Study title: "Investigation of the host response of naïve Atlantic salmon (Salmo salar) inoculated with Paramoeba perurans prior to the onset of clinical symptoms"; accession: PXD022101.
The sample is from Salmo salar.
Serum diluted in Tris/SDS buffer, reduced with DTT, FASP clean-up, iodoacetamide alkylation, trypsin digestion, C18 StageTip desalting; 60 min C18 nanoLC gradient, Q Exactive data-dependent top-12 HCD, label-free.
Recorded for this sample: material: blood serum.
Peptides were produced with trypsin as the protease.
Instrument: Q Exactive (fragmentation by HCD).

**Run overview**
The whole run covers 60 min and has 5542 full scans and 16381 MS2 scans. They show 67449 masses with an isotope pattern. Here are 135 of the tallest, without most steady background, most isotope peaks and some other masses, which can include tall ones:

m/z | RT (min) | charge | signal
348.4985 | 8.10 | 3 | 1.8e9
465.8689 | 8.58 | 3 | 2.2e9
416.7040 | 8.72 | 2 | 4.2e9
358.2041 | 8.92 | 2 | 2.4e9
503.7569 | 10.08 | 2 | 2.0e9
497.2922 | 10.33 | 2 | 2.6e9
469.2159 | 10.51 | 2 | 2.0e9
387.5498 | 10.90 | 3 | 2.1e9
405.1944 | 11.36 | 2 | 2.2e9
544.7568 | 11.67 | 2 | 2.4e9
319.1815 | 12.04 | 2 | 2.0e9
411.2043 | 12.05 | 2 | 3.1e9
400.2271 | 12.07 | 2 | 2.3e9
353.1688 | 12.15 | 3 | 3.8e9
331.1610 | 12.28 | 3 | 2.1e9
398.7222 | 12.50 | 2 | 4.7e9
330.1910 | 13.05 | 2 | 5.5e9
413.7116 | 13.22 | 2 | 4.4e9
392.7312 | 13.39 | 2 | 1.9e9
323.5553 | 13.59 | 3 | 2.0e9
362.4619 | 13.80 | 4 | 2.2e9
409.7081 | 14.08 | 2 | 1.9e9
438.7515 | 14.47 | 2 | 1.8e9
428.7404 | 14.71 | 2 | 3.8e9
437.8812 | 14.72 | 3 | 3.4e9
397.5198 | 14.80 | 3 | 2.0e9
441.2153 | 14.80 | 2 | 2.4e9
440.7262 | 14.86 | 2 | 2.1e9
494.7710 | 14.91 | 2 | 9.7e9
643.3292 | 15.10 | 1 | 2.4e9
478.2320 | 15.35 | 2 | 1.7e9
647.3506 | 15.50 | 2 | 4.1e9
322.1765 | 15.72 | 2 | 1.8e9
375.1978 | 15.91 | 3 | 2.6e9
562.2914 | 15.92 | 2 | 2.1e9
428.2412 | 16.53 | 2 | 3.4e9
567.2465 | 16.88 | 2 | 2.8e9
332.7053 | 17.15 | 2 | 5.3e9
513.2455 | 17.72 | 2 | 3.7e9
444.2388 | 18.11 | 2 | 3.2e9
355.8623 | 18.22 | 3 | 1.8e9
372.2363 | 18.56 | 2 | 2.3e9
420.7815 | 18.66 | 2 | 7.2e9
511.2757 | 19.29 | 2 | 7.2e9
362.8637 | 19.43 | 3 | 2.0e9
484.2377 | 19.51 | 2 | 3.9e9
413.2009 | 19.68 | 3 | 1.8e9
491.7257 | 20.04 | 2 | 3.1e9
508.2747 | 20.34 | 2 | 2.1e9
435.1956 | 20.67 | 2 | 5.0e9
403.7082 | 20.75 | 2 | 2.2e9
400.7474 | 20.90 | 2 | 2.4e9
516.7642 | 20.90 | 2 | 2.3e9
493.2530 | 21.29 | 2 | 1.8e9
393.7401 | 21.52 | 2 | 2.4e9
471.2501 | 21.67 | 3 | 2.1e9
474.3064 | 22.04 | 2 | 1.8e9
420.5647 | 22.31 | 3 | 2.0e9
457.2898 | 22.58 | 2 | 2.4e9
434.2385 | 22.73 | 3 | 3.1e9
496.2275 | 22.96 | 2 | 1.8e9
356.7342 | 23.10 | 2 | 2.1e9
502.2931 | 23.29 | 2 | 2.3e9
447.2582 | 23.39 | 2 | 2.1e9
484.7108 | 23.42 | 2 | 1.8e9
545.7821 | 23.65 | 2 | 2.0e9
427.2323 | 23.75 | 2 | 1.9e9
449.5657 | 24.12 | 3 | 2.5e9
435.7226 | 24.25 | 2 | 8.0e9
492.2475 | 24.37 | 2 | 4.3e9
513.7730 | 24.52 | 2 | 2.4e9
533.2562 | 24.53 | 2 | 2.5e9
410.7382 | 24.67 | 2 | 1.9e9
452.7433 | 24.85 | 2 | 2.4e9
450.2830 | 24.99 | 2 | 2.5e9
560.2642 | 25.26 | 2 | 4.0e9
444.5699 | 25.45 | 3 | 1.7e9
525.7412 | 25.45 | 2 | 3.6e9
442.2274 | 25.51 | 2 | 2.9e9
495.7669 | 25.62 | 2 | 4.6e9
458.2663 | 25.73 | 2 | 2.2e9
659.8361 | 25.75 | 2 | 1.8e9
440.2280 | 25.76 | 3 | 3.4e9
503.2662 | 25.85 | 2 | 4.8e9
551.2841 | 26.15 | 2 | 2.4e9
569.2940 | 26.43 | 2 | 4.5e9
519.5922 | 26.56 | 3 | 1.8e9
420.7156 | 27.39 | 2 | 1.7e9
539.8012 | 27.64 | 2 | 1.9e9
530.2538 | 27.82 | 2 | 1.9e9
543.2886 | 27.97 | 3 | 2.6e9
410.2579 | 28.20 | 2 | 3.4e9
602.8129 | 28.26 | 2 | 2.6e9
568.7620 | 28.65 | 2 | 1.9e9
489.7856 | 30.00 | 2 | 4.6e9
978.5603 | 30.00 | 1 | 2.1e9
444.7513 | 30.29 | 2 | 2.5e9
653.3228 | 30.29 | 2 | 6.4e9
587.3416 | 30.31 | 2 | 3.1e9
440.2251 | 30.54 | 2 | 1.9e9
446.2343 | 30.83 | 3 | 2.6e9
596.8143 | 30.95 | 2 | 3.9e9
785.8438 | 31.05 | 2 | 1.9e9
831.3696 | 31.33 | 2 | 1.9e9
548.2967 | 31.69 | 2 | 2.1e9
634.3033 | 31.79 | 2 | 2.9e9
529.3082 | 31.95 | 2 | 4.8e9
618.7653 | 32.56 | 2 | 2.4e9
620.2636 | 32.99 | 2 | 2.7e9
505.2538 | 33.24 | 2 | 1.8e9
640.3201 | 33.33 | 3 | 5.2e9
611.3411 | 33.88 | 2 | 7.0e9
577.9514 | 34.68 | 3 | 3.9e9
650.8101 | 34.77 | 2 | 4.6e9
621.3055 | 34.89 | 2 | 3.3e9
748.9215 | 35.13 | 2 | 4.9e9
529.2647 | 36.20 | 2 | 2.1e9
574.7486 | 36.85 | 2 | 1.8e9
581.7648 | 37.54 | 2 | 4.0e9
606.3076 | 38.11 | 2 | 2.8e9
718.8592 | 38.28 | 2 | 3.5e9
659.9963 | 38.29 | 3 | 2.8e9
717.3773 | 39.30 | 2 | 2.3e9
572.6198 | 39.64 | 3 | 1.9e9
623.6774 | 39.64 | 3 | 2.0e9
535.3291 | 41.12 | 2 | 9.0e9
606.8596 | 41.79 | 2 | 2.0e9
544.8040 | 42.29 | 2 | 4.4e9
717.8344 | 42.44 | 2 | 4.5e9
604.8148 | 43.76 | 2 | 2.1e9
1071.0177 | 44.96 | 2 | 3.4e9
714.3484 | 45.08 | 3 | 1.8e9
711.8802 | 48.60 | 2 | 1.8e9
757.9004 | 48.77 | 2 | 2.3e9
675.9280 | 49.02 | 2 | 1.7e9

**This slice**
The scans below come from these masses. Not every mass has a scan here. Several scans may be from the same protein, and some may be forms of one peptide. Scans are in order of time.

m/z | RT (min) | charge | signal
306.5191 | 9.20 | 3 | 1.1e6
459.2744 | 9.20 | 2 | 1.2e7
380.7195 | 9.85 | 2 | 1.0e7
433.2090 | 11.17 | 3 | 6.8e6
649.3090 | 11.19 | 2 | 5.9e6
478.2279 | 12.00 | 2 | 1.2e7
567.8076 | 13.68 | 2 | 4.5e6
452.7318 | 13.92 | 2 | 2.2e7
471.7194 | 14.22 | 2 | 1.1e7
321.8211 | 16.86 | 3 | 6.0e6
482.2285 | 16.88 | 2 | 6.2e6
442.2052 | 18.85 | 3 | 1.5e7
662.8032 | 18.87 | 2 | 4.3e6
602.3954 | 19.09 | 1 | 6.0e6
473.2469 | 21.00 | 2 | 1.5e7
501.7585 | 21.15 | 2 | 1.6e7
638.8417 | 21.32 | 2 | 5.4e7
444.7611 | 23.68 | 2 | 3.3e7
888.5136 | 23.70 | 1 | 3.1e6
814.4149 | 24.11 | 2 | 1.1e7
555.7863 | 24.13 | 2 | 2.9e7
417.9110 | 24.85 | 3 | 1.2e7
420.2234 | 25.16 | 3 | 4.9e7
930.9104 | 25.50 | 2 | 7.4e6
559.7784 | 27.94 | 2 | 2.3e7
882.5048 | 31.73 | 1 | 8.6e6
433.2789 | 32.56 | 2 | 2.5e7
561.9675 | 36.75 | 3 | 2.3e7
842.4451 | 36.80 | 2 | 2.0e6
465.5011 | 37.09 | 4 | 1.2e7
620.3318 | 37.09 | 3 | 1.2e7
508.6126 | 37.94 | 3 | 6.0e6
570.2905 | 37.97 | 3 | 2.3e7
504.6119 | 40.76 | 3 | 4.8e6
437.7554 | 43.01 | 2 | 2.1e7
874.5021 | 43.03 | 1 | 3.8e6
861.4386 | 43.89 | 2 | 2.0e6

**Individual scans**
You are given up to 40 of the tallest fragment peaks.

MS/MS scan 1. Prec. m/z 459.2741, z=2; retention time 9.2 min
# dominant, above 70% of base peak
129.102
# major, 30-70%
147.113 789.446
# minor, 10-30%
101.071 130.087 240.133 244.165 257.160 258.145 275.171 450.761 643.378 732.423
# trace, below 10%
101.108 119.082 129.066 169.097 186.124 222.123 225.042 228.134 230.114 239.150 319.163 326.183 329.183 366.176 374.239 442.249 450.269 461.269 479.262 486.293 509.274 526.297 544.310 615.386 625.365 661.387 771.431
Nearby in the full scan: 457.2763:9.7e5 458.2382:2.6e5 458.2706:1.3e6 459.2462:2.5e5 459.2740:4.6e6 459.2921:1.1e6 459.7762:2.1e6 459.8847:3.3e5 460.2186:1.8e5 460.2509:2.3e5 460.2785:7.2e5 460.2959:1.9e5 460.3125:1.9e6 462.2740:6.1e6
Proposed peptide: KGASLSVQK
Confidence: 99%
Protein: Apolipoprotein B-100 (apoba, A0A1S3SQ44)
Marked peaks: 101.071 (imm(Q)), 101.108 (a1+), 129.066 (internal GA), 129.102 (y1-H2O+), 130.087 (y1-NH3+), 147.113 (y1+), 169.097 (b2-NH3+), 186.124 (b2+), 228.134 (internal VQ), 239.150 (b3-H2O+), 240.133 (b3-NH3+), 257.160 (b3+), 258.145 (y2-NH3+), 275.171 (y2+), 326.183 (b4-H2O+), 329.183 (internal GASL), 374.239 (y3+), 450.269 (prec-H2O++), 450.761 (prec-NH3++), 461.269 (y4+), 526.297 (b6-H2O+), 544.310 (b6+), 615.386 (a7+), 625.365 (b7-H2O+), 643.378 (b7+), 661.387 (y6+), 732.423 (y7+), 771.431 (b8+), 789.446 (y8+)

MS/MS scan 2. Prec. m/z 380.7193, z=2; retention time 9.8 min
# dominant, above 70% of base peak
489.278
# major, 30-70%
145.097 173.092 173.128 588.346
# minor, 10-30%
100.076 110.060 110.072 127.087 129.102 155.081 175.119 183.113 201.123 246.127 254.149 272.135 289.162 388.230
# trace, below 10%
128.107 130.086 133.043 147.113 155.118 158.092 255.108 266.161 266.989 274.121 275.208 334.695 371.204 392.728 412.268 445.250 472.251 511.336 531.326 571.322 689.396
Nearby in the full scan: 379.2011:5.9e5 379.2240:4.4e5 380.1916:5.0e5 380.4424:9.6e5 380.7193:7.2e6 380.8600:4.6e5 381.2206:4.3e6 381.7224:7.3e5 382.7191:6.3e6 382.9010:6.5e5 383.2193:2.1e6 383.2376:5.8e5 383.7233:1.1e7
Proposed peptide: ATVTVNR
Confidence: 99%
Protein: Apolipoprotein B-100 (apoba, A0A1S3SQ44)
Marked peaks: 145.097 (a2+), 155.081 (b2-H2O+), 158.092 (y1-NH3+), 173.092 (b2+), 173.128 (internal TV-CO), 175.119 (y1+), 183.113 (internal TV-H2O), 201.123 (internal TV), 254.149 (b3-H2O+), 272.135 (y2-NH3+), 289.162 (y2+), 371.204 (y3-NH3+), 388.230 (y3+), 472.251 (y4-NH3+), 489.278 (y4+), 571.322 (y5-NH3+), 588.346 (y5+), 689.396 (y6+)

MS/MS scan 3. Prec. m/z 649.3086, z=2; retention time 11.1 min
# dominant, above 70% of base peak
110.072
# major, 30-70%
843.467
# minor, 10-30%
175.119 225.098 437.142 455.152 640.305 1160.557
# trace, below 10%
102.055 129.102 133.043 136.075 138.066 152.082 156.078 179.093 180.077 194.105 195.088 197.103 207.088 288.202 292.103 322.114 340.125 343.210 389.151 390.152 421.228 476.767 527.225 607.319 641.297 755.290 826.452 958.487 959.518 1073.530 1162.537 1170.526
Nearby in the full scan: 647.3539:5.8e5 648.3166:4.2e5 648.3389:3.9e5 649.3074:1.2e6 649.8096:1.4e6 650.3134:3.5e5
Proposed peptide: HSDDPTTQQIR
Confidence: 99%
Protein: Apolipoprotein B-100 (apoba, A0A1S3SQ44)
Marked peaks: 110.072 (imm(H)), 175.119 (y1+), 197.103 (a2+), 207.088 (b2-H2O+), 225.098 (b2+), 288.202 (y2+), 322.114 (b3-H2O+), 340.125 (b3+), 437.142 (b4-H2O+), 455.152 (b4+), 640.305 (prec-H2O++), 843.467 (y7+), 958.487 (y8+), 1073.530 (y9+), 1160.557 (y10+)

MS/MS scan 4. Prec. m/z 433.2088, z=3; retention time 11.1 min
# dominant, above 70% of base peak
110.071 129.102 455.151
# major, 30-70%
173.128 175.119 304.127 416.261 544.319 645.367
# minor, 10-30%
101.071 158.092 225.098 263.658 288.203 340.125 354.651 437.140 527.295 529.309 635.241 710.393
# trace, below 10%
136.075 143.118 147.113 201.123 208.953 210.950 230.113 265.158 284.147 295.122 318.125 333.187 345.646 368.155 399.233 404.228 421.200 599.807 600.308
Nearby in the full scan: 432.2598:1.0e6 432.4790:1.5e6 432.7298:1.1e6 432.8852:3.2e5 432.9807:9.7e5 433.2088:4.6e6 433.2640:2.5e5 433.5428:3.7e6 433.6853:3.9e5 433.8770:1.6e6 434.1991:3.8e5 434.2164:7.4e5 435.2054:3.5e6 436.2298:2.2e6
The same neutral mass as scan 3, at another charge and at about the same time. The peaks in common include that scan's b2+, b3+, b4+, y1+ and y2+.
Proposed peptide: HSDDPTTQQIR
Confidence: 99%
Protein: Apolipoprotein B-100 (apoba, A0A1S3SQ44)
Marked peaks: 101.071 (imm(Q)), 110.071 (imm(H)), 158.092 (y1-NH3+), 175.119 (y1+), 225.098 (b2+), 230.113 (internal TQ), 288.203 (y2+), 318.125 (b6-H2O++), 340.125 (b3+), 399.233 (y3-NH3+), 416.261 (y3+), 437.140 (b4-H2O+), 455.151 (b4+), 527.295 (y4-NH3+), 544.319 (y4+), 635.241 (b6-H2O+), 645.367 (y5+)

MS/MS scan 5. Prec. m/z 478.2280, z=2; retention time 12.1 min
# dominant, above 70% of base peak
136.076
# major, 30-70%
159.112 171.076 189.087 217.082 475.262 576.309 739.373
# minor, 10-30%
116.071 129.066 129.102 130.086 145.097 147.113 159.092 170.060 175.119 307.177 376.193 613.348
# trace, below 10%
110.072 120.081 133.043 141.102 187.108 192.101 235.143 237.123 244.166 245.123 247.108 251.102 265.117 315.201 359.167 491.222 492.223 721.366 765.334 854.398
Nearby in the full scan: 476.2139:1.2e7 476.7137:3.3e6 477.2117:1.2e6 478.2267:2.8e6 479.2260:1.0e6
Proposed peptide: TDYTVNSR
Confidence: 99%
Protein: Apolipoprotein B-100 (apoba, A0A1S3SQ44)
Marked peaks: 136.076 (imm(Y)), 175.119 (y1+), 189.087 (a2+), 217.082 (b2+), 237.123 (internal YT-CO), 245.123 (y2-NH3+), 247.108 (internal YT-H2O), 265.117 (internal YT), 359.167 (y3-NH3+), 376.193 (y3+), 475.262 (y4+), 576.309 (y5+), 721.366 (y6-H2O+), 739.373 (y6+), 854.398 (y7+)

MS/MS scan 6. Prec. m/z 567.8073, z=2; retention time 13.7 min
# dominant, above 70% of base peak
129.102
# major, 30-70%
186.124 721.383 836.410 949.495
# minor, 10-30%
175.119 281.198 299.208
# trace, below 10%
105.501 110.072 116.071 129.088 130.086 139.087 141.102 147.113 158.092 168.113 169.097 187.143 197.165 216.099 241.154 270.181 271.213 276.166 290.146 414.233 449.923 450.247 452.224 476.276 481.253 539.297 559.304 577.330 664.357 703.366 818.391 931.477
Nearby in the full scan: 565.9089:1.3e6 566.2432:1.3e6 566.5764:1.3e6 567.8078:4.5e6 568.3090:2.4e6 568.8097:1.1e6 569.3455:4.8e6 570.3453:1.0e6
Proposed peptide: GKLDGSTSLTR
Confidence: 99%
Protein: Apolipoprotein B-100 (apoba, A0A1S3SQ44)
Marked peaks: 158.092 (y1-NH3+), 168.113 (b2-H2O+), 169.097 (b2-NH3+), 175.119 (y1+), 186.124 (b2+), 271.213 (a3+), 276.166 (y2+), 281.198 (b3-H2O+), 299.208 (b3+), 414.233 (b4+), 539.297 (y10++), 577.330 (y5+), 664.357 (y6+), 703.366 (y7-H2O+), 721.383 (y7+), 836.410 (y8+), 931.477 (y9-H2O+), 949.495 (y9+)

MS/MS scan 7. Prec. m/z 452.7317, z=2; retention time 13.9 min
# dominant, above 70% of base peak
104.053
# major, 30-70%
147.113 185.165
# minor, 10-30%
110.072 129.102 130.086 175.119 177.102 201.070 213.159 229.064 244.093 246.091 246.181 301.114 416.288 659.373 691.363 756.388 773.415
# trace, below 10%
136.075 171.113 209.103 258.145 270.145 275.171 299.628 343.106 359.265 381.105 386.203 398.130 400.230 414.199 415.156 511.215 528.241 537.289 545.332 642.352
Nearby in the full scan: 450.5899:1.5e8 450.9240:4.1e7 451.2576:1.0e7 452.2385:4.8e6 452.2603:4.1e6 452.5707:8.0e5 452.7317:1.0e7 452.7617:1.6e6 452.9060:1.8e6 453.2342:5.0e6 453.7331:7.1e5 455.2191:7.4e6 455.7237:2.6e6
Proposed peptide: MNNEGLVK
Confidence: 99%
Protein: Apolipoprotein B-100 (apoba, A0A1S3SQ44)
Marked peaks: 104.053 (imm(M)), 129.102 (y1-H2O+), 130.086 (y1-NH3+), 147.113 (y1+), 171.113 (internal GL), 185.165 (internal LV-CO), 213.159 (internal LV), 229.064 (b2-NH3+), 244.093 (internal NE), 246.091 (b2+), 246.181 (y2+), 301.114 (internal NEG), 343.106 (b3-NH3+), 359.265 (y3+), 414.199 (internal NEGL), 415.156 (internal NNEG), 416.288 (y4+), 545.332 (y5+), 642.352 (y6-NH3+), 659.373 (y6+), 756.388 (y7-NH3+), 773.415 (y7+)

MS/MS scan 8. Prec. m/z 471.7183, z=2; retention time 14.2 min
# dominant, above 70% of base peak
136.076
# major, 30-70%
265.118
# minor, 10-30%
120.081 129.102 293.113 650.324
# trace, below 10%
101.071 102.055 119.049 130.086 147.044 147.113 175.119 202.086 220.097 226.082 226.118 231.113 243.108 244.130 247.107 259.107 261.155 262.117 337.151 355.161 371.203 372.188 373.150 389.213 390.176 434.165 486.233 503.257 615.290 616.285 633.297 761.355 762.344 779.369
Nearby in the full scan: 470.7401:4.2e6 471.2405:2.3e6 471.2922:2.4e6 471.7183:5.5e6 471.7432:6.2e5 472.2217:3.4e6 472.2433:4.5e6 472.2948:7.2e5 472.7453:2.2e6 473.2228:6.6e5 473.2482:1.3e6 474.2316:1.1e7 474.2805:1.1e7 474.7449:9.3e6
Proposed peptide: YEFNQNK
Confidence: 99%
Protein: Apolipoprotein B-100 (apoba, A0A1S3SQ44)
Marked peaks: 101.071 (imm(Q)), 102.055 (imm(E)), 120.081 (imm(F)), 129.102 (y1-H2O+), 130.086 (y1-NH3+), 136.076 (imm(Y)), 147.113 (y1+), 243.108 (internal NQ), 244.130 (y2-NH3+), 261.155 (y2+), 262.117 (internal FN), 265.118 (a2+), 293.113 (b2+), 371.203 (y3-H2O+), 372.188 (y3-NH3+), 389.213 (y3+), 390.176 (internal FNQ), 486.233 (y4-NH3+), 503.257 (y4+), 633.297 (y5-NH3+), 650.324 (y5+), 761.355 (y6-H2O+), 762.344 (y6-NH3+), 779.369 (y6+)

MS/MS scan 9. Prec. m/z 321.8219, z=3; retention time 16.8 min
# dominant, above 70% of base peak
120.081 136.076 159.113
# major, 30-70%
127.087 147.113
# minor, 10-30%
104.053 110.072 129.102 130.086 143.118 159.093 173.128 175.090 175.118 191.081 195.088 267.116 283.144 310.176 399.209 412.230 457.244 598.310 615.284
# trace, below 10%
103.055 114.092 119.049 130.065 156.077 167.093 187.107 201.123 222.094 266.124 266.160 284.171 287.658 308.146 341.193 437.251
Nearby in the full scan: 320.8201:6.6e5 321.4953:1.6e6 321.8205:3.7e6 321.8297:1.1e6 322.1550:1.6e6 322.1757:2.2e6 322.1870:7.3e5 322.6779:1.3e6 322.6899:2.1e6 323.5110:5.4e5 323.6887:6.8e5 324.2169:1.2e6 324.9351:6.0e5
Proposed peptide: AMYWAGHK
Confidence: 99%
Protein: Apolipoprotein B-100 (apoba, A0A1S3SQ44)
Marked peaks: 104.053 (imm(M)), 110.072 (imm(H)), 129.102 (y1-H2O+), 130.086 (y1-NH3+), 136.076 (imm(Y)), 147.113 (y1+), 159.093 (imm(W)), 175.090 (a2+), 266.124 (internal AGH), 266.160 (y2-H2O+), 284.171 (y2+), 341.193 (y3+), 412.230 (y4+), 598.310 (y5+)

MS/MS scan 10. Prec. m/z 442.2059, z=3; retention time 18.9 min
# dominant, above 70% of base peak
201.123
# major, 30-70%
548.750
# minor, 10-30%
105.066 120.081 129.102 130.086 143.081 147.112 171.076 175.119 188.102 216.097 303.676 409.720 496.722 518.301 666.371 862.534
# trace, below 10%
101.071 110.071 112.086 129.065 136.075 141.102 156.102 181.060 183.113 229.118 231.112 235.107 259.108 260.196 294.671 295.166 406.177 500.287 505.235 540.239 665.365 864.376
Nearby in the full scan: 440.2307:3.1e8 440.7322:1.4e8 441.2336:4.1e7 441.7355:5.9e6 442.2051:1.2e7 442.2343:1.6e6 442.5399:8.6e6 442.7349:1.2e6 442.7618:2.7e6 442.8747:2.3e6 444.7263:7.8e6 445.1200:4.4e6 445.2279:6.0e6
Proposed peptide: DLSQC[+57.0215]DQFRR
Confidence: 90%
Protein: Apolipoprotein B-100 (apoba, A0A1S3SQ44)
Marked peaks: 101.071 (imm(Q)), 112.086 (imm(R-NH3)), 120.081 (imm(F)), 175.119 (y1+), 188.102 (internal SQ-CO), 201.123 (a2+), 216.097 (internal SQ), 229.118 (b2+), 295.166 (y4-NH3++), 303.676 (y4++), 496.722 (y7-NH3++), 505.235 (y7++), 540.239 (y8-NH3++), 548.750 (y8++), 864.376 (y6-NH3+)

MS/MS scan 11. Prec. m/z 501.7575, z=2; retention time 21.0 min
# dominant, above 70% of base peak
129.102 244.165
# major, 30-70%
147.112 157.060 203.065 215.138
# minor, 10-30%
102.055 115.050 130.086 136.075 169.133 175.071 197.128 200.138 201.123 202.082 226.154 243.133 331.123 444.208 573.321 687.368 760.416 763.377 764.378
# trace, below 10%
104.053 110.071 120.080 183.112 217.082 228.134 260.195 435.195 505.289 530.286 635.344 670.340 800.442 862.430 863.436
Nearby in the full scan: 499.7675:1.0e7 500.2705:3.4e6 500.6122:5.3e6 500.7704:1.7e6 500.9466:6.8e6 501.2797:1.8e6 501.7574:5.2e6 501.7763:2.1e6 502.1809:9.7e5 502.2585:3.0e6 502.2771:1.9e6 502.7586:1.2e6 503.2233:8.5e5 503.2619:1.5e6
Proposed peptide: SDLNSEIPK
Confidence: 99%
Protein: Apolipoprotein B-100 (apoba, A0A1S3SQ44)
Marked peaks: 102.055 (imm(E)), 129.102 (y1-H2O+), 130.086 (y1-NH3+), 147.112 (y1+), 175.071 (a2+), 203.065 (b2+), 226.154 (y2-H2O+), 244.165 (y2+), 331.123 (internal NSE), 444.208 (internal LNSE), 573.321 (y5+), 670.340 (y6-NH3+), 687.368 (y6+), 800.442 (y7+)

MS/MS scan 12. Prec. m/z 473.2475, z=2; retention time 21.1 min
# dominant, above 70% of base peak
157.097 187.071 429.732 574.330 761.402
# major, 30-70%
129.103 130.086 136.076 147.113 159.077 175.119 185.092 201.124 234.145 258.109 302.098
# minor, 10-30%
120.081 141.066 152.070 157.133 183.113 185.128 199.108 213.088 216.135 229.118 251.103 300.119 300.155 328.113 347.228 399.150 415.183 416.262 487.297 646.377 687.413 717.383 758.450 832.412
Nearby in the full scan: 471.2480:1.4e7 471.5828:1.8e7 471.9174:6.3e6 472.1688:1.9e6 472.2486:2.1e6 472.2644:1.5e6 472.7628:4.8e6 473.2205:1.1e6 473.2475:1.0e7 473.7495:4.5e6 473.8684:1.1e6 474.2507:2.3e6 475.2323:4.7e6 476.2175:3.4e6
Proposed peptide: SPDDALLSK
Confidence: 99%
Protein: Apolipoprotein B-100 (apoba, A0A1S3SQ44)
Marked peaks: 129.103 (y1-H2O+), 130.086 (y1-NH3+), 147.113 (y1+), 157.097 (a2+), 185.092 (b2+), 216.135 (y2-H2O+), 234.145 (y2+), 300.119 (b3+), 300.155 (internal DAL), 302.098 (internal DDA), 328.113 (internal PDD), 347.228 (y3+), 399.150 (internal PDDA), 415.183 (internal DDAL), 429.732 (y8++), 646.377 (y6+), 761.402 (y7+)

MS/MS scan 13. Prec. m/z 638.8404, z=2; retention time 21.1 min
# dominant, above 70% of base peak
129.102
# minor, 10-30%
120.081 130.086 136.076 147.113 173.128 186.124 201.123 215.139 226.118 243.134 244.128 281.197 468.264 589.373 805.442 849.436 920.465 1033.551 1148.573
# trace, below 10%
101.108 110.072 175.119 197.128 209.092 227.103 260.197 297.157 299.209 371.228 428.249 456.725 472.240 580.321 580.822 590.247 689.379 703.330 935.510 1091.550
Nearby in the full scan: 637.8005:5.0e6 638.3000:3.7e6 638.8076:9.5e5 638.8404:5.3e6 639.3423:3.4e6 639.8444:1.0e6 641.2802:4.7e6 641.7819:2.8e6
Proposed peptide: KDIDTDVTLTR
Confidence: 99%
Protein: Apolipoprotein B-100 (apoba, A0A1S3SQ44)
Marked peaks: 101.108 (a1+), 175.119 (y1+), 226.118 (b2-H2O+), 227.103 (b2-NH3+), 244.128 (b2+), 472.240 (b4+), 589.373 (y5+), 805.442 (y7+), 920.465 (y8+), 1033.551 (y9+), 1148.573 (y10+)

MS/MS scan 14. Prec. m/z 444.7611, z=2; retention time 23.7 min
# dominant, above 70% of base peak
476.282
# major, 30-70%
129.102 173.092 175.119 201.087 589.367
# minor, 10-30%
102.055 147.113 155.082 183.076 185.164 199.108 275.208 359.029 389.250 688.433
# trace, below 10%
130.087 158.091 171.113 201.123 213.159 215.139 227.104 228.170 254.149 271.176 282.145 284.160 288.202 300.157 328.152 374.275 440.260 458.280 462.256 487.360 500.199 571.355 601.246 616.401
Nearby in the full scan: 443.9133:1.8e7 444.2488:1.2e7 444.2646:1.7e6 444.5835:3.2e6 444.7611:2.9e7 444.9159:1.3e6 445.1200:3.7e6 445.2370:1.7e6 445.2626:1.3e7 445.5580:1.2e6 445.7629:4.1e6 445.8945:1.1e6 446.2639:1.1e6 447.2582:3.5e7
Proposed peptide: EAVLSTLR
Confidence: 99%
Protein: Apolipoprotein B-100 (apoba, A0A1S3SQ44)
Marked peaks: 102.055 (a1+), 158.091 (y1-NH3+), 171.113 (internal AV), 173.092 (a2+), 175.119 (y1+), 183.076 (b2-H2O+), 185.164 (internal VL-CO), 201.087 (b2+), 201.123 (internal LS), 213.159 (internal VL), 215.139 (internal TL), 271.176 (y2-NH3+), 282.145 (b3-H2O+), 288.202 (y2+), 300.157 (b3+), 389.250 (y3+), 476.282 (y4+), 571.355 (y5-H2O+), 589.367 (y5+), 688.433 (y6+)
Probably mixed in: TPEASDLELVKK (3+), giving 147.113 (y1+), 199.108 (b2+), 275.208 (y2+), 328.152 (b3+), 374.275 (y3+), 487.360 (y4+), 601.246 (b6+), 616.401 (y5+)

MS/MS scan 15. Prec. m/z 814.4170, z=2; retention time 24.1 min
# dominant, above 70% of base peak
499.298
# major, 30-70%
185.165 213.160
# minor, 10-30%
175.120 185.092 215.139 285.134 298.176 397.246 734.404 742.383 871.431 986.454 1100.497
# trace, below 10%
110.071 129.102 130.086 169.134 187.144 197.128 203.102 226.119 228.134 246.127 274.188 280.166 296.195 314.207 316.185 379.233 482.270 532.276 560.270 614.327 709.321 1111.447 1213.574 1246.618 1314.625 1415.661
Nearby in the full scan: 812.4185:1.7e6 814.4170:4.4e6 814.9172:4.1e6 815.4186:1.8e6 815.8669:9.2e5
Proposed peptide: VITTLNDEQDPQVR
Confidence: 99%
Protein: Apolipoprotein B-100 (apoba, A0A1S3SQ44)
Marked peaks: 175.120 (y1+), 185.092 (internal TT-H2O), 185.165 (a2+), 187.144 (internal IT-CO), 197.128 (internal IT-H2O), 203.102 (internal TT), 213.160 (b2+), 215.139 (internal IT), 226.119 (internal PQ), 228.134 (internal LN), 274.188 (y2+), 296.195 (b3-H2O+), 298.176 (internal ITT-H2O), 314.207 (b3+), 316.185 (internal ITT), 397.246 (b4-H2O+), 482.270 (y4-NH3+), 499.298 (y4+), 614.327 (y5+), 742.383 (y6+), 871.431 (y7+), 986.454 (y8+), 1100.497 (y9+), 1213.574 (y10+), 1314.625 (y11+)

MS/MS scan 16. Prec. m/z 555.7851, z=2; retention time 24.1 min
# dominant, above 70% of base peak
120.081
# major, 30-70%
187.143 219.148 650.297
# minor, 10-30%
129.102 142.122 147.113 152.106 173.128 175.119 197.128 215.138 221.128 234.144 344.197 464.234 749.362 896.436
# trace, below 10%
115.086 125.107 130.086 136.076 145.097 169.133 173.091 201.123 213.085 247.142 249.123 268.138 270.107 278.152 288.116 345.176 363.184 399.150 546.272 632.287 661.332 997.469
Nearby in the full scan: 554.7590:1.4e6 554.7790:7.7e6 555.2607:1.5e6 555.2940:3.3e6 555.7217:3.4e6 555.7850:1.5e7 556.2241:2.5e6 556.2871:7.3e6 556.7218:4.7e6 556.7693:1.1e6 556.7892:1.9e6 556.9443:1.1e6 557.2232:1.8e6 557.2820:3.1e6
Proposed peptide: LTFVGETESK
Confidence: 99%
Protein: Apolipoprotein B-100 (apoba, A0A1S3SQ44)
Marked peaks: 120.081 (imm(F)), 129.102 (y1-H2O+), 130.086 (y1-NH3+), 147.113 (y1+), 187.143 (a2+), 197.128 (b2-H2O+), 215.138 (b2+), 219.148 (internal FV-CO), 221.128 (internal TF-CO), 234.144 (y2+), 247.142 (internal FV), 249.123 (internal TF), 270.107 (internal GET-H2O), 288.116 (internal GET), 344.197 (b3-H2O+), 345.176 (y3-H2O+), 363.184 (y3+), 464.234 (y4+), 632.287 (y6-H2O+), 650.297 (y6+), 749.362 (y7+), 896.436 (y8+), 997.469 (y9+)

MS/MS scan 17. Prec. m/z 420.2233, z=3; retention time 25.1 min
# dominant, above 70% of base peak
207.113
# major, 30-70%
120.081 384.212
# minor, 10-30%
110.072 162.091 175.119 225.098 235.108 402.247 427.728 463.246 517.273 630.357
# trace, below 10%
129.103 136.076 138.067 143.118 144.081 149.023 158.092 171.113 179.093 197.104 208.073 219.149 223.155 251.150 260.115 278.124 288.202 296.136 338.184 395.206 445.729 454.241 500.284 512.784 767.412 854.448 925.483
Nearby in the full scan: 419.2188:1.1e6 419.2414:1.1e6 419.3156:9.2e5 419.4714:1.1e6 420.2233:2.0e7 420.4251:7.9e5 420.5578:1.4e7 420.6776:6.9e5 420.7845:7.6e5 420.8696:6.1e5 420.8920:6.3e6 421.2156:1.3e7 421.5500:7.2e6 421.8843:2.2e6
Proposed peptide: SFVASHLDNIR
Confidence: 99%
Protein: Apolipoprotein B-100 (apoba, A0A1S3SQ44)
Marked peaks: 110.072 (imm(H)), 120.081 (imm(F)), 143.118 (internal VA-CO), 158.092 (y1-NH3+), 171.113 (internal VA), 175.119 (y1+), 197.104 (internal SH-CO), 207.113 (a2+), 223.155 (internal HL-CO), 225.098 (internal SH), 235.108 (b2+), 251.150 (internal HL), 278.124 (internal ASH-H2O), 288.202 (y2+), 296.136 (internal ASH), 338.184 (internal SHL), 384.212 (y6++), 395.206 (internal VASH), 402.247 (y3+), 427.728 (y7++), 454.241 (y8-H2O++), 463.246 (y8++), 512.784 (y9++), 517.273 (y4+), 630.357 (y5+), 767.412 (y6+), 854.448 (y7+), 925.483 (y8+)

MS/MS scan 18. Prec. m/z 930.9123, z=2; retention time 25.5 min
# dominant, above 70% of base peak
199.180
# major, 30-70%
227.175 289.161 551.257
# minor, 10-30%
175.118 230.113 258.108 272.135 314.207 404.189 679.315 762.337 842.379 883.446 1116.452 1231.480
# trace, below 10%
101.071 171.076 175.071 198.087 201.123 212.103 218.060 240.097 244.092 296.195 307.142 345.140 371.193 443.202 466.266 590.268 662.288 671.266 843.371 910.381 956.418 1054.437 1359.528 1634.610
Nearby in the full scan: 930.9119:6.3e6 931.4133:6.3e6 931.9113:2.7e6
Proposed peptide: LISSTQDC[+57.0215]NYQFDNR
Confidence: 99%
Protein: Apolipoprotein B-100 (apoba, A0A1S3SQ44)
Marked peaks: 101.071 (imm(Q)), 175.071 (internal SS), 175.118 (y1+), 199.180 (a2+), 201.123 (internal IS), 212.103 (internal TQ-H2O), 227.175 (b2+), 230.113 (internal TQ), 244.092 (internal QD), 272.135 (y2-NH3+), 289.161 (y2+), 296.195 (b3-H2O+), 314.207 (b3+), 345.140 (internal TQD), 404.189 (y3+), 551.257 (y4+), 662.288 (y5-NH3+), 671.266 (y10-H2O++), 679.315 (y5+), 842.379 (y6+), 956.418 (y7+), 1116.452 (y8+), 1231.480 (y9+), 1359.528 (y10+)

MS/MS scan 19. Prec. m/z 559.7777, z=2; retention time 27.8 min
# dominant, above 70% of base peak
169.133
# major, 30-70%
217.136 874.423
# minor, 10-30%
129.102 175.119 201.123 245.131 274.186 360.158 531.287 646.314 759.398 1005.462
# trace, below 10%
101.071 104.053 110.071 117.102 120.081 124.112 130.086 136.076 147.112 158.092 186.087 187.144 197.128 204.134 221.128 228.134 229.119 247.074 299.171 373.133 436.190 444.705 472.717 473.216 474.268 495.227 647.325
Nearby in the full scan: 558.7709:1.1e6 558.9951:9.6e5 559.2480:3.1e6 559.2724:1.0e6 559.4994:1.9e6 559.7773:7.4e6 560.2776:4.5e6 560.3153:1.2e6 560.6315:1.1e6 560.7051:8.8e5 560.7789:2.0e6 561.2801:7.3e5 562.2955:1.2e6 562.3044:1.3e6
Proposed peptide: LMDIDQEVR
Confidence: 99%
Protein: Apolipoprotein B-100 (apoba, A0A1S3SQ44)
Marked peaks: 101.071 (imm(Q)), 104.053 (imm(M)), 158.092 (y1-NH3+), 175.119 (y1+), 201.123 (internal DI-CO), 217.136 (a2+), 229.119 (internal DI), 245.131 (b2+), 247.074 (internal MD), 274.186 (y2+), 360.158 (b3+), 373.133 (internal DQE), 531.287 (y4+), 646.314 (y5+), 759.398 (y6+), 874.423 (y7+), 1005.462 (y8+)

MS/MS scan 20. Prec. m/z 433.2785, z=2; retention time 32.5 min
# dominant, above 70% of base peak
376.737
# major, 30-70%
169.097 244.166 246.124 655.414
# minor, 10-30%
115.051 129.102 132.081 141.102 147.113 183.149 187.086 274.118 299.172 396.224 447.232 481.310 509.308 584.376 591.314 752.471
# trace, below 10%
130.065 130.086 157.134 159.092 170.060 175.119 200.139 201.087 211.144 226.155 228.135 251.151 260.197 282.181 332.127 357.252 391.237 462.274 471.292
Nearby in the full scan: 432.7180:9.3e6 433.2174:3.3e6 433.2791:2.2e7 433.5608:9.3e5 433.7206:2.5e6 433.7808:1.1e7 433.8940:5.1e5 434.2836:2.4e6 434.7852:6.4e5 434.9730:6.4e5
Proposed peptide: LPAINLPK
Confidence: 99%
Protein: Apolipoprotein B-100 (apoba, A0A1S3SQ44)
Marked peaks: 129.102 (y1-H2O+), 130.086 (y1-NH3+), 141.102 (internal PA-CO), 147.113 (y1+), 169.097 (internal PA), 183.149 (a2+), 200.139 (internal IN-CO), 211.144 (b2+), 226.155 (y2-H2O+), 228.135 (internal IN), 244.166 (y2+), 282.181 (b3+), 299.172 (internal AIN), 357.252 (y3+), 376.737 (y7++), 396.224 (internal PAIN), 471.292 (y4+), 481.310 (a5+), 509.308 (b5+), 584.376 (y5+), 655.414 (y6+), 752.471 (y7+)

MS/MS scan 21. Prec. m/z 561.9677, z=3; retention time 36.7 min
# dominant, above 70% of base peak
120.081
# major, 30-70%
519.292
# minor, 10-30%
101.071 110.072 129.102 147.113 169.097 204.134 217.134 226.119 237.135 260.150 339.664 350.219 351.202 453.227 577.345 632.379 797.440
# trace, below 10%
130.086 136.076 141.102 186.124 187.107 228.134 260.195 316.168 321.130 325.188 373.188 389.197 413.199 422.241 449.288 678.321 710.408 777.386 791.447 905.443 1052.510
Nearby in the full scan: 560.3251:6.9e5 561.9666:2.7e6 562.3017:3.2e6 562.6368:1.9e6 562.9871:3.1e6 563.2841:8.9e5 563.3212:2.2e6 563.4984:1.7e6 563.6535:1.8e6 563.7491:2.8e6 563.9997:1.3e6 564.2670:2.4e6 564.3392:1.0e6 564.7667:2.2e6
Proposed peptide: FPQVHSEVQIPAFGK
Confidence: 99%
Protein: Apolipoprotein B-100 (apoba, A0A1S3SQ44)
Marked peaks: 101.071 (imm(Q)), 110.072 (imm(H)), 120.081 (imm(F)), 129.102 (y1-H2O+), 130.086 (y1-NH3+), 141.102 (internal PA-CO), 147.113 (y1+), 169.097 (internal PA), 186.124 (y2-H2O+), 187.107 (y2-NH3+), 204.134 (y2+), 217.134 (a2+), 226.119 (internal PQ), 228.134 (internal QV), 237.135 (internal VH), 260.150 (y5++), 316.168 (internal PAF), 325.188 (internal PQV), 351.202 (y3+), 373.188 (b3+), 413.199 (b7++), 422.241 (y4+), 519.292 (y5+), 632.379 (y6+), 678.321 (internal PQVHSE), 1052.510 (b9+)

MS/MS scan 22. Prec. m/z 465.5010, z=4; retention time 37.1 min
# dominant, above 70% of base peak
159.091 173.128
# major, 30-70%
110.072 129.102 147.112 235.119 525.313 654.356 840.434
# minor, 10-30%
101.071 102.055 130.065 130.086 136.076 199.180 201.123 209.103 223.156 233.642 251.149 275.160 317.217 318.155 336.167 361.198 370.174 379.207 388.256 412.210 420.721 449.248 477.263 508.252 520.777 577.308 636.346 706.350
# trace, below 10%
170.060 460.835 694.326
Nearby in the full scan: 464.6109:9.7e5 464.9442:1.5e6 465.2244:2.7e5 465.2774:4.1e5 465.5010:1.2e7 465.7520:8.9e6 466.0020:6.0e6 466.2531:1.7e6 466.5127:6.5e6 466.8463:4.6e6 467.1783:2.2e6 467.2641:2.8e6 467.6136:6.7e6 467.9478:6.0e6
Proposed peptide: TPHIQELSLWEHAGLK
Confidence: 99%
Protein: Apolipoprotein B-100 (apoba, A0A1S3SQ44)
Marked peaks: 101.071 (imm(Q)), 102.055 (imm(E)), 110.072 (imm(H)), 129.102 (y1-H2O+), 130.086 (y1-NH3+), 147.112 (y1+), 159.091 (imm(W)), 173.128 (internal LS-CO), 201.123 (internal LS), 209.103 (internal HA), 223.156 (internal HI-CO), 235.119 (internal PH), 251.149 (internal HI), 317.217 (y3+), 318.155 (b3-H2O+), 336.167 (b3+), 379.207 (internal HIQ), 388.256 (y4+), 412.210 (y7-NH3++), 420.721 (y7++), 449.248 (b4+), 477.263 (y8++), 508.252 (internal HIQE), 520.777 (y9++), 525.313 (y5+), 577.308 (b5+), 636.346 (y6-H2O+), 654.356 (y6+), 706.350 (b6+), 840.434 (y7+)

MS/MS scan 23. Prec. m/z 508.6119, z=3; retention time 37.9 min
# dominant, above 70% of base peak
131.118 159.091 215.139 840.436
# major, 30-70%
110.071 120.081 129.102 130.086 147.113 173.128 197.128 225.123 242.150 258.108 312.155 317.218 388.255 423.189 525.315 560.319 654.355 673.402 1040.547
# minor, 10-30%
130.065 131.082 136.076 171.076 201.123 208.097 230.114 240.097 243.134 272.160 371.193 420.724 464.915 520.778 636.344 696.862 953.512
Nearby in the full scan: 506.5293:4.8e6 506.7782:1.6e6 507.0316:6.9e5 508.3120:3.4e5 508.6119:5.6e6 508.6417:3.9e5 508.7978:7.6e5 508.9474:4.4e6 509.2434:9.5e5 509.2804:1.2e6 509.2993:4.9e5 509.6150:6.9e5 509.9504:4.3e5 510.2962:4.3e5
Against scan 22, the neutral mass is about 335.16 Da lighter. Recurring here: that scan's y1+, y3+, y4+, y5+, y6+, y7+, y7++ and y9++. Moved by the same mass: scan 22's b5+ to 242.150 (b2+ here), b6+ to 371.193 (b3+ here).
Proposed peptide: IQELSLWEHAGLK
Confidence: 99%
Protein: Apolipoprotein B-100 (apoba, A0A1S3SQ44)
Marked peaks: 110.071 (imm(H)), 129.102 (y1-H2O+), 130.086 (y1-NH3+), 147.113 (y1+), 159.091 (imm(W)), 173.128 (internal LS-CO), 201.123 (internal LS), 215.139 (internal EL-CO), 225.123 (b2-NH3+), 230.114 (internal QE-CO), 240.097 (internal QE-H2O), 242.150 (b2+), 243.134 (internal EL), 258.108 (internal QE), 317.218 (y3+), 371.193 (b3+), 388.255 (y4+), 420.724 (y7++), 520.778 (y9++), 525.315 (y5+), 636.344 (y6-H2O+), 654.355 (y6+), 696.862 (y12-H2O++), 840.436 (y7+), 953.512 (y8+), 1040.547 (y9+)

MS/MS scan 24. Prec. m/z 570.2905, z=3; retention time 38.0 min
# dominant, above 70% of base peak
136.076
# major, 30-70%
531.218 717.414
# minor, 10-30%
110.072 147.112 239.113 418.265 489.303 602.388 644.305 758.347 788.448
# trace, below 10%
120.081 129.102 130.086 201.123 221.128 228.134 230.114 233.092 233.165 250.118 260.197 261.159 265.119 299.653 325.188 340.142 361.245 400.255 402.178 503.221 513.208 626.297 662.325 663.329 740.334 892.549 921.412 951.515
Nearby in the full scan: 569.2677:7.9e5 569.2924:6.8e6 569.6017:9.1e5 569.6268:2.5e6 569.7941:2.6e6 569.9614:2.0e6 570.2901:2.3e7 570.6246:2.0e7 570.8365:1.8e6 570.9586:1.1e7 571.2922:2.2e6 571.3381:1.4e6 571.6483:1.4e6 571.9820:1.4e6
Proposed peptide: HTYEINYADLAGTLK
Confidence: 99%
Protein: Apolipoprotein B-100 (apoba, A0A1S3SQ44)
Marked peaks: 110.072 (imm(H)), 129.102 (y1-H2O+), 130.086 (y1-NH3+), 136.076 (imm(Y)), 147.112 (y1+), 201.123 (y4-NH3++), 228.134 (internal IN), 230.114 (internal AGT), 239.113 (b2+), 260.197 (y2+), 265.119 (internal TY), 361.245 (y3+), 400.255 (y4-H2O+), 402.178 (b3+), 418.265 (y4+), 489.303 (y5+), 503.221 (a4+), 513.208 (b4-H2O+), 531.218 (b4+), 602.388 (y6+), 626.297 (b5-H2O+), 644.305 (b5+), 717.414 (y7+), 740.334 (b6-H2O+), 758.347 (b6+), 788.448 (y8+), 921.412 (b7+), 951.515 (y9+)

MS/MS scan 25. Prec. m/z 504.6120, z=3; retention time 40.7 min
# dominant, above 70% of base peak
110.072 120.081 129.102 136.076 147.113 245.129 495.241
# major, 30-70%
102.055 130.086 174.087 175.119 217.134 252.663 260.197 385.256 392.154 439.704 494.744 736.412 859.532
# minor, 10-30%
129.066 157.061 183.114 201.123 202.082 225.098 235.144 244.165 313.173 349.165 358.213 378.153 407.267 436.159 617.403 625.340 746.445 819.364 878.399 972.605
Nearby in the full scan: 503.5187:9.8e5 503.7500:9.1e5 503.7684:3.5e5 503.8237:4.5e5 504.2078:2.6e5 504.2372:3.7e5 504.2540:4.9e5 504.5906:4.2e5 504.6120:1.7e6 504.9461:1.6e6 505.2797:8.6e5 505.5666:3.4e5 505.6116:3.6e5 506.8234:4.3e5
Proposed peptide: NSNSHIIELPFIK
Confidence: 99%
Protein: Apolipoprotein B-100 (apoba, A0A1S3SQ44)
Marked peaks: 102.055 (imm(E)), 110.072 (imm(H)), 120.081 (imm(F)), 129.102 (y1-H2O+), 130.086 (y1-NH3+), 147.113 (y1+), 174.087 (a2+), 202.082 (b2+), 217.134 (internal PF-CO), 225.098 (internal SH), 245.129 (internal PF), 252.663 (y4++), 260.197 (y2+), 358.213 (internal LPF), 407.267 (y3+), 439.704 (b8-NH3++), 617.403 (y5+), 746.445 (y6+), 859.532 (y7+), 878.399 (b8-NH3+), 972.605 (y8+)

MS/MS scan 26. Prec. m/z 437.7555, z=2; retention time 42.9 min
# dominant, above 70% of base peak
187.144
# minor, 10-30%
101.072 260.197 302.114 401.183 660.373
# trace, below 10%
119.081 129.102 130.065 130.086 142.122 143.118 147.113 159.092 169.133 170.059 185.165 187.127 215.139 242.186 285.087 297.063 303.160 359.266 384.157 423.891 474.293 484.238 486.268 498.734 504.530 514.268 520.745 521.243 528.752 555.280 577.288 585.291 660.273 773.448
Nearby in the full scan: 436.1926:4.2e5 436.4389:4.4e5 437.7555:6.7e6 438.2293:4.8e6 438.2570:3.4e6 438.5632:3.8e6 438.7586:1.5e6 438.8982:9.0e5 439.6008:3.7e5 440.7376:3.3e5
Proposed peptide: TIWDVLK
Confidence: 99%
Protein: Apolipoprotein B-100 (apoba, A0A1S3SQ44)
Marked peaks: 129.102 (y1-H2O+), 130.086 (y1-NH3+), 147.113 (y1+), 159.092 (imm(W)), 187.144 (a2+), 215.139 (b2+), 242.186 (y2-H2O+), 260.197 (y2+), 302.114 (internal WD), 359.266 (y3+), 401.183 (internal WDV), 474.293 (y4+), 514.268 (internal IWDV), 660.373 (y5+)

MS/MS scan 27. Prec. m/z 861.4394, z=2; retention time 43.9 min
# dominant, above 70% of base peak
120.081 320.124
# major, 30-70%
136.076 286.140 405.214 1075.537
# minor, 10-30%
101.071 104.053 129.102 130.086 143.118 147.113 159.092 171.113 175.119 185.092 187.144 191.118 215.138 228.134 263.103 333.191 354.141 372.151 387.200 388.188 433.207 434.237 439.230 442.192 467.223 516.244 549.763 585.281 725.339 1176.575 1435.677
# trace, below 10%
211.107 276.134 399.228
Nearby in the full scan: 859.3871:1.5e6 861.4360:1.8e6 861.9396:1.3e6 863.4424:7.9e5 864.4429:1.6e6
Proposed peptide: FDGLLTPSEQSLTWK
Confidence: 99%
Protein: Apolipoprotein B-100 (apoba, A0A1S3SQ44)
Marked peaks: 101.071 (imm(Q)), 120.081 (imm(F)), 129.102 (y1-H2O+), 130.086 (y1-NH3+), 143.118 (internal GL-CO), 147.113 (y1+), 159.092 (imm(W)), 171.113 (internal GL), 185.092 (internal PS), 187.144 (internal LT-CO), 215.138 (internal LT), 263.103 (b2+), 286.140 (internal DGL), 320.124 (b3+), 333.191 (y2+), 405.214 (a4+), 433.207 (b4+), 434.237 (y3+), 442.192 (internal PSEQ), 1075.537 (y9+), 1176.575 (y10+)

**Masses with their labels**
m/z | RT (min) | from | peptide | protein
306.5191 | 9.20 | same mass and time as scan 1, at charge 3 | KGASLSVQK | apoba
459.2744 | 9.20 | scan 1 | KGASLSVQK | apoba
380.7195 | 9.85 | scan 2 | ATVTVNR | apoba
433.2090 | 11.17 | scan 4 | HSDDPTTQQIR | apoba
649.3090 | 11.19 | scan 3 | HSDDPTTQQIR | apoba
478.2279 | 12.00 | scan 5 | TDYTVNSR | apoba
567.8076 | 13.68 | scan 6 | GKLDGSTSLTR | apoba
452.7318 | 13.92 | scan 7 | MNNEGLVK | apoba
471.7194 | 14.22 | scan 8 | YEFNQNK | apoba
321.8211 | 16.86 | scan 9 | AMYWAGHK | apoba
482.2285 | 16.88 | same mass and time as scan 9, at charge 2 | AMYWAGHK | apoba
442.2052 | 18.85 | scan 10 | DLSQC[+57.0215]DQFRR | apoba
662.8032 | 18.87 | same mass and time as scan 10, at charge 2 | DLSQC[+57.0215]DQFRR | apoba
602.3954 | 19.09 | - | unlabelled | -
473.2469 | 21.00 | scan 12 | SPDDALLSK | apoba
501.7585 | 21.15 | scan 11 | SDLNSEIPK | apoba
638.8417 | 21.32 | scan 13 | KDIDTDVTLTR | apoba
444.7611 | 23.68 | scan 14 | EAVLSTLR | apoba
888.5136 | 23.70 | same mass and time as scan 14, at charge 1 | EAVLSTLR | apoba
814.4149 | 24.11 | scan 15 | VITTLNDEQDPQVR | apoba
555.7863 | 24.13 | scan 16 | LTFVGETESK | apoba
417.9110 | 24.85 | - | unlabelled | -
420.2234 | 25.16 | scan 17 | SFVASHLDNIR | apoba
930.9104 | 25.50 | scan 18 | LISSTQDC[+57.0215]NYQFDNR | apoba
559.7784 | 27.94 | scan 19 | LMDIDQEVR | apoba
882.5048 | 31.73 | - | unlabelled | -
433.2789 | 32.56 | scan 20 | LPAINLPK | apoba
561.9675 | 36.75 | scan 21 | FPQVHSEVQIPAFGK | apoba
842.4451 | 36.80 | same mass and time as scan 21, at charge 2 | FPQVHSEVQIPAFGK | apoba
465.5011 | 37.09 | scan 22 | TPHIQELSLWEHAGLK | apoba
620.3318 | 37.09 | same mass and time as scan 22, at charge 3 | TPHIQELSLWEHAGLK | apoba
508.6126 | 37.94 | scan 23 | IQELSLWEHAGLK | apoba
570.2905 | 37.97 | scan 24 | HTYEINYADLAGTLK | apoba
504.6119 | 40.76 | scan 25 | NSNSHIIELPFIK | apoba
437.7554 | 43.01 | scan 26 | TIWDVLK | apoba
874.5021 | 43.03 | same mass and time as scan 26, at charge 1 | TIWDVLK | apoba
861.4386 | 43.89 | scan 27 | FDGLLTPSEQSLTWK | apoba

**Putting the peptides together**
- Scans 1, 2, 3, 4, 5, 6, 7, 8, 9, 10, 11, 12, 13, 14, 15, 16, 17, 18, 19, 20, 21, 22, 23, 24, 25, 26 and 27: 26 peptides of Apolipoprotein B-100 (apoba, A0A1S3SQ44). These scans cover residues 177-205, 226-240, 311-318, 504-512, 520-528, 555-599, 694-701, 1161-1169, 1248-1254, 1604-1610, 1769-1776, 1800-1814, 1929-1943, 2008-2020, 2644-2651, 2669-2683, 2889-2898, 3076-3091, 3310-3320 and 3623-3629 of its 4369 residues.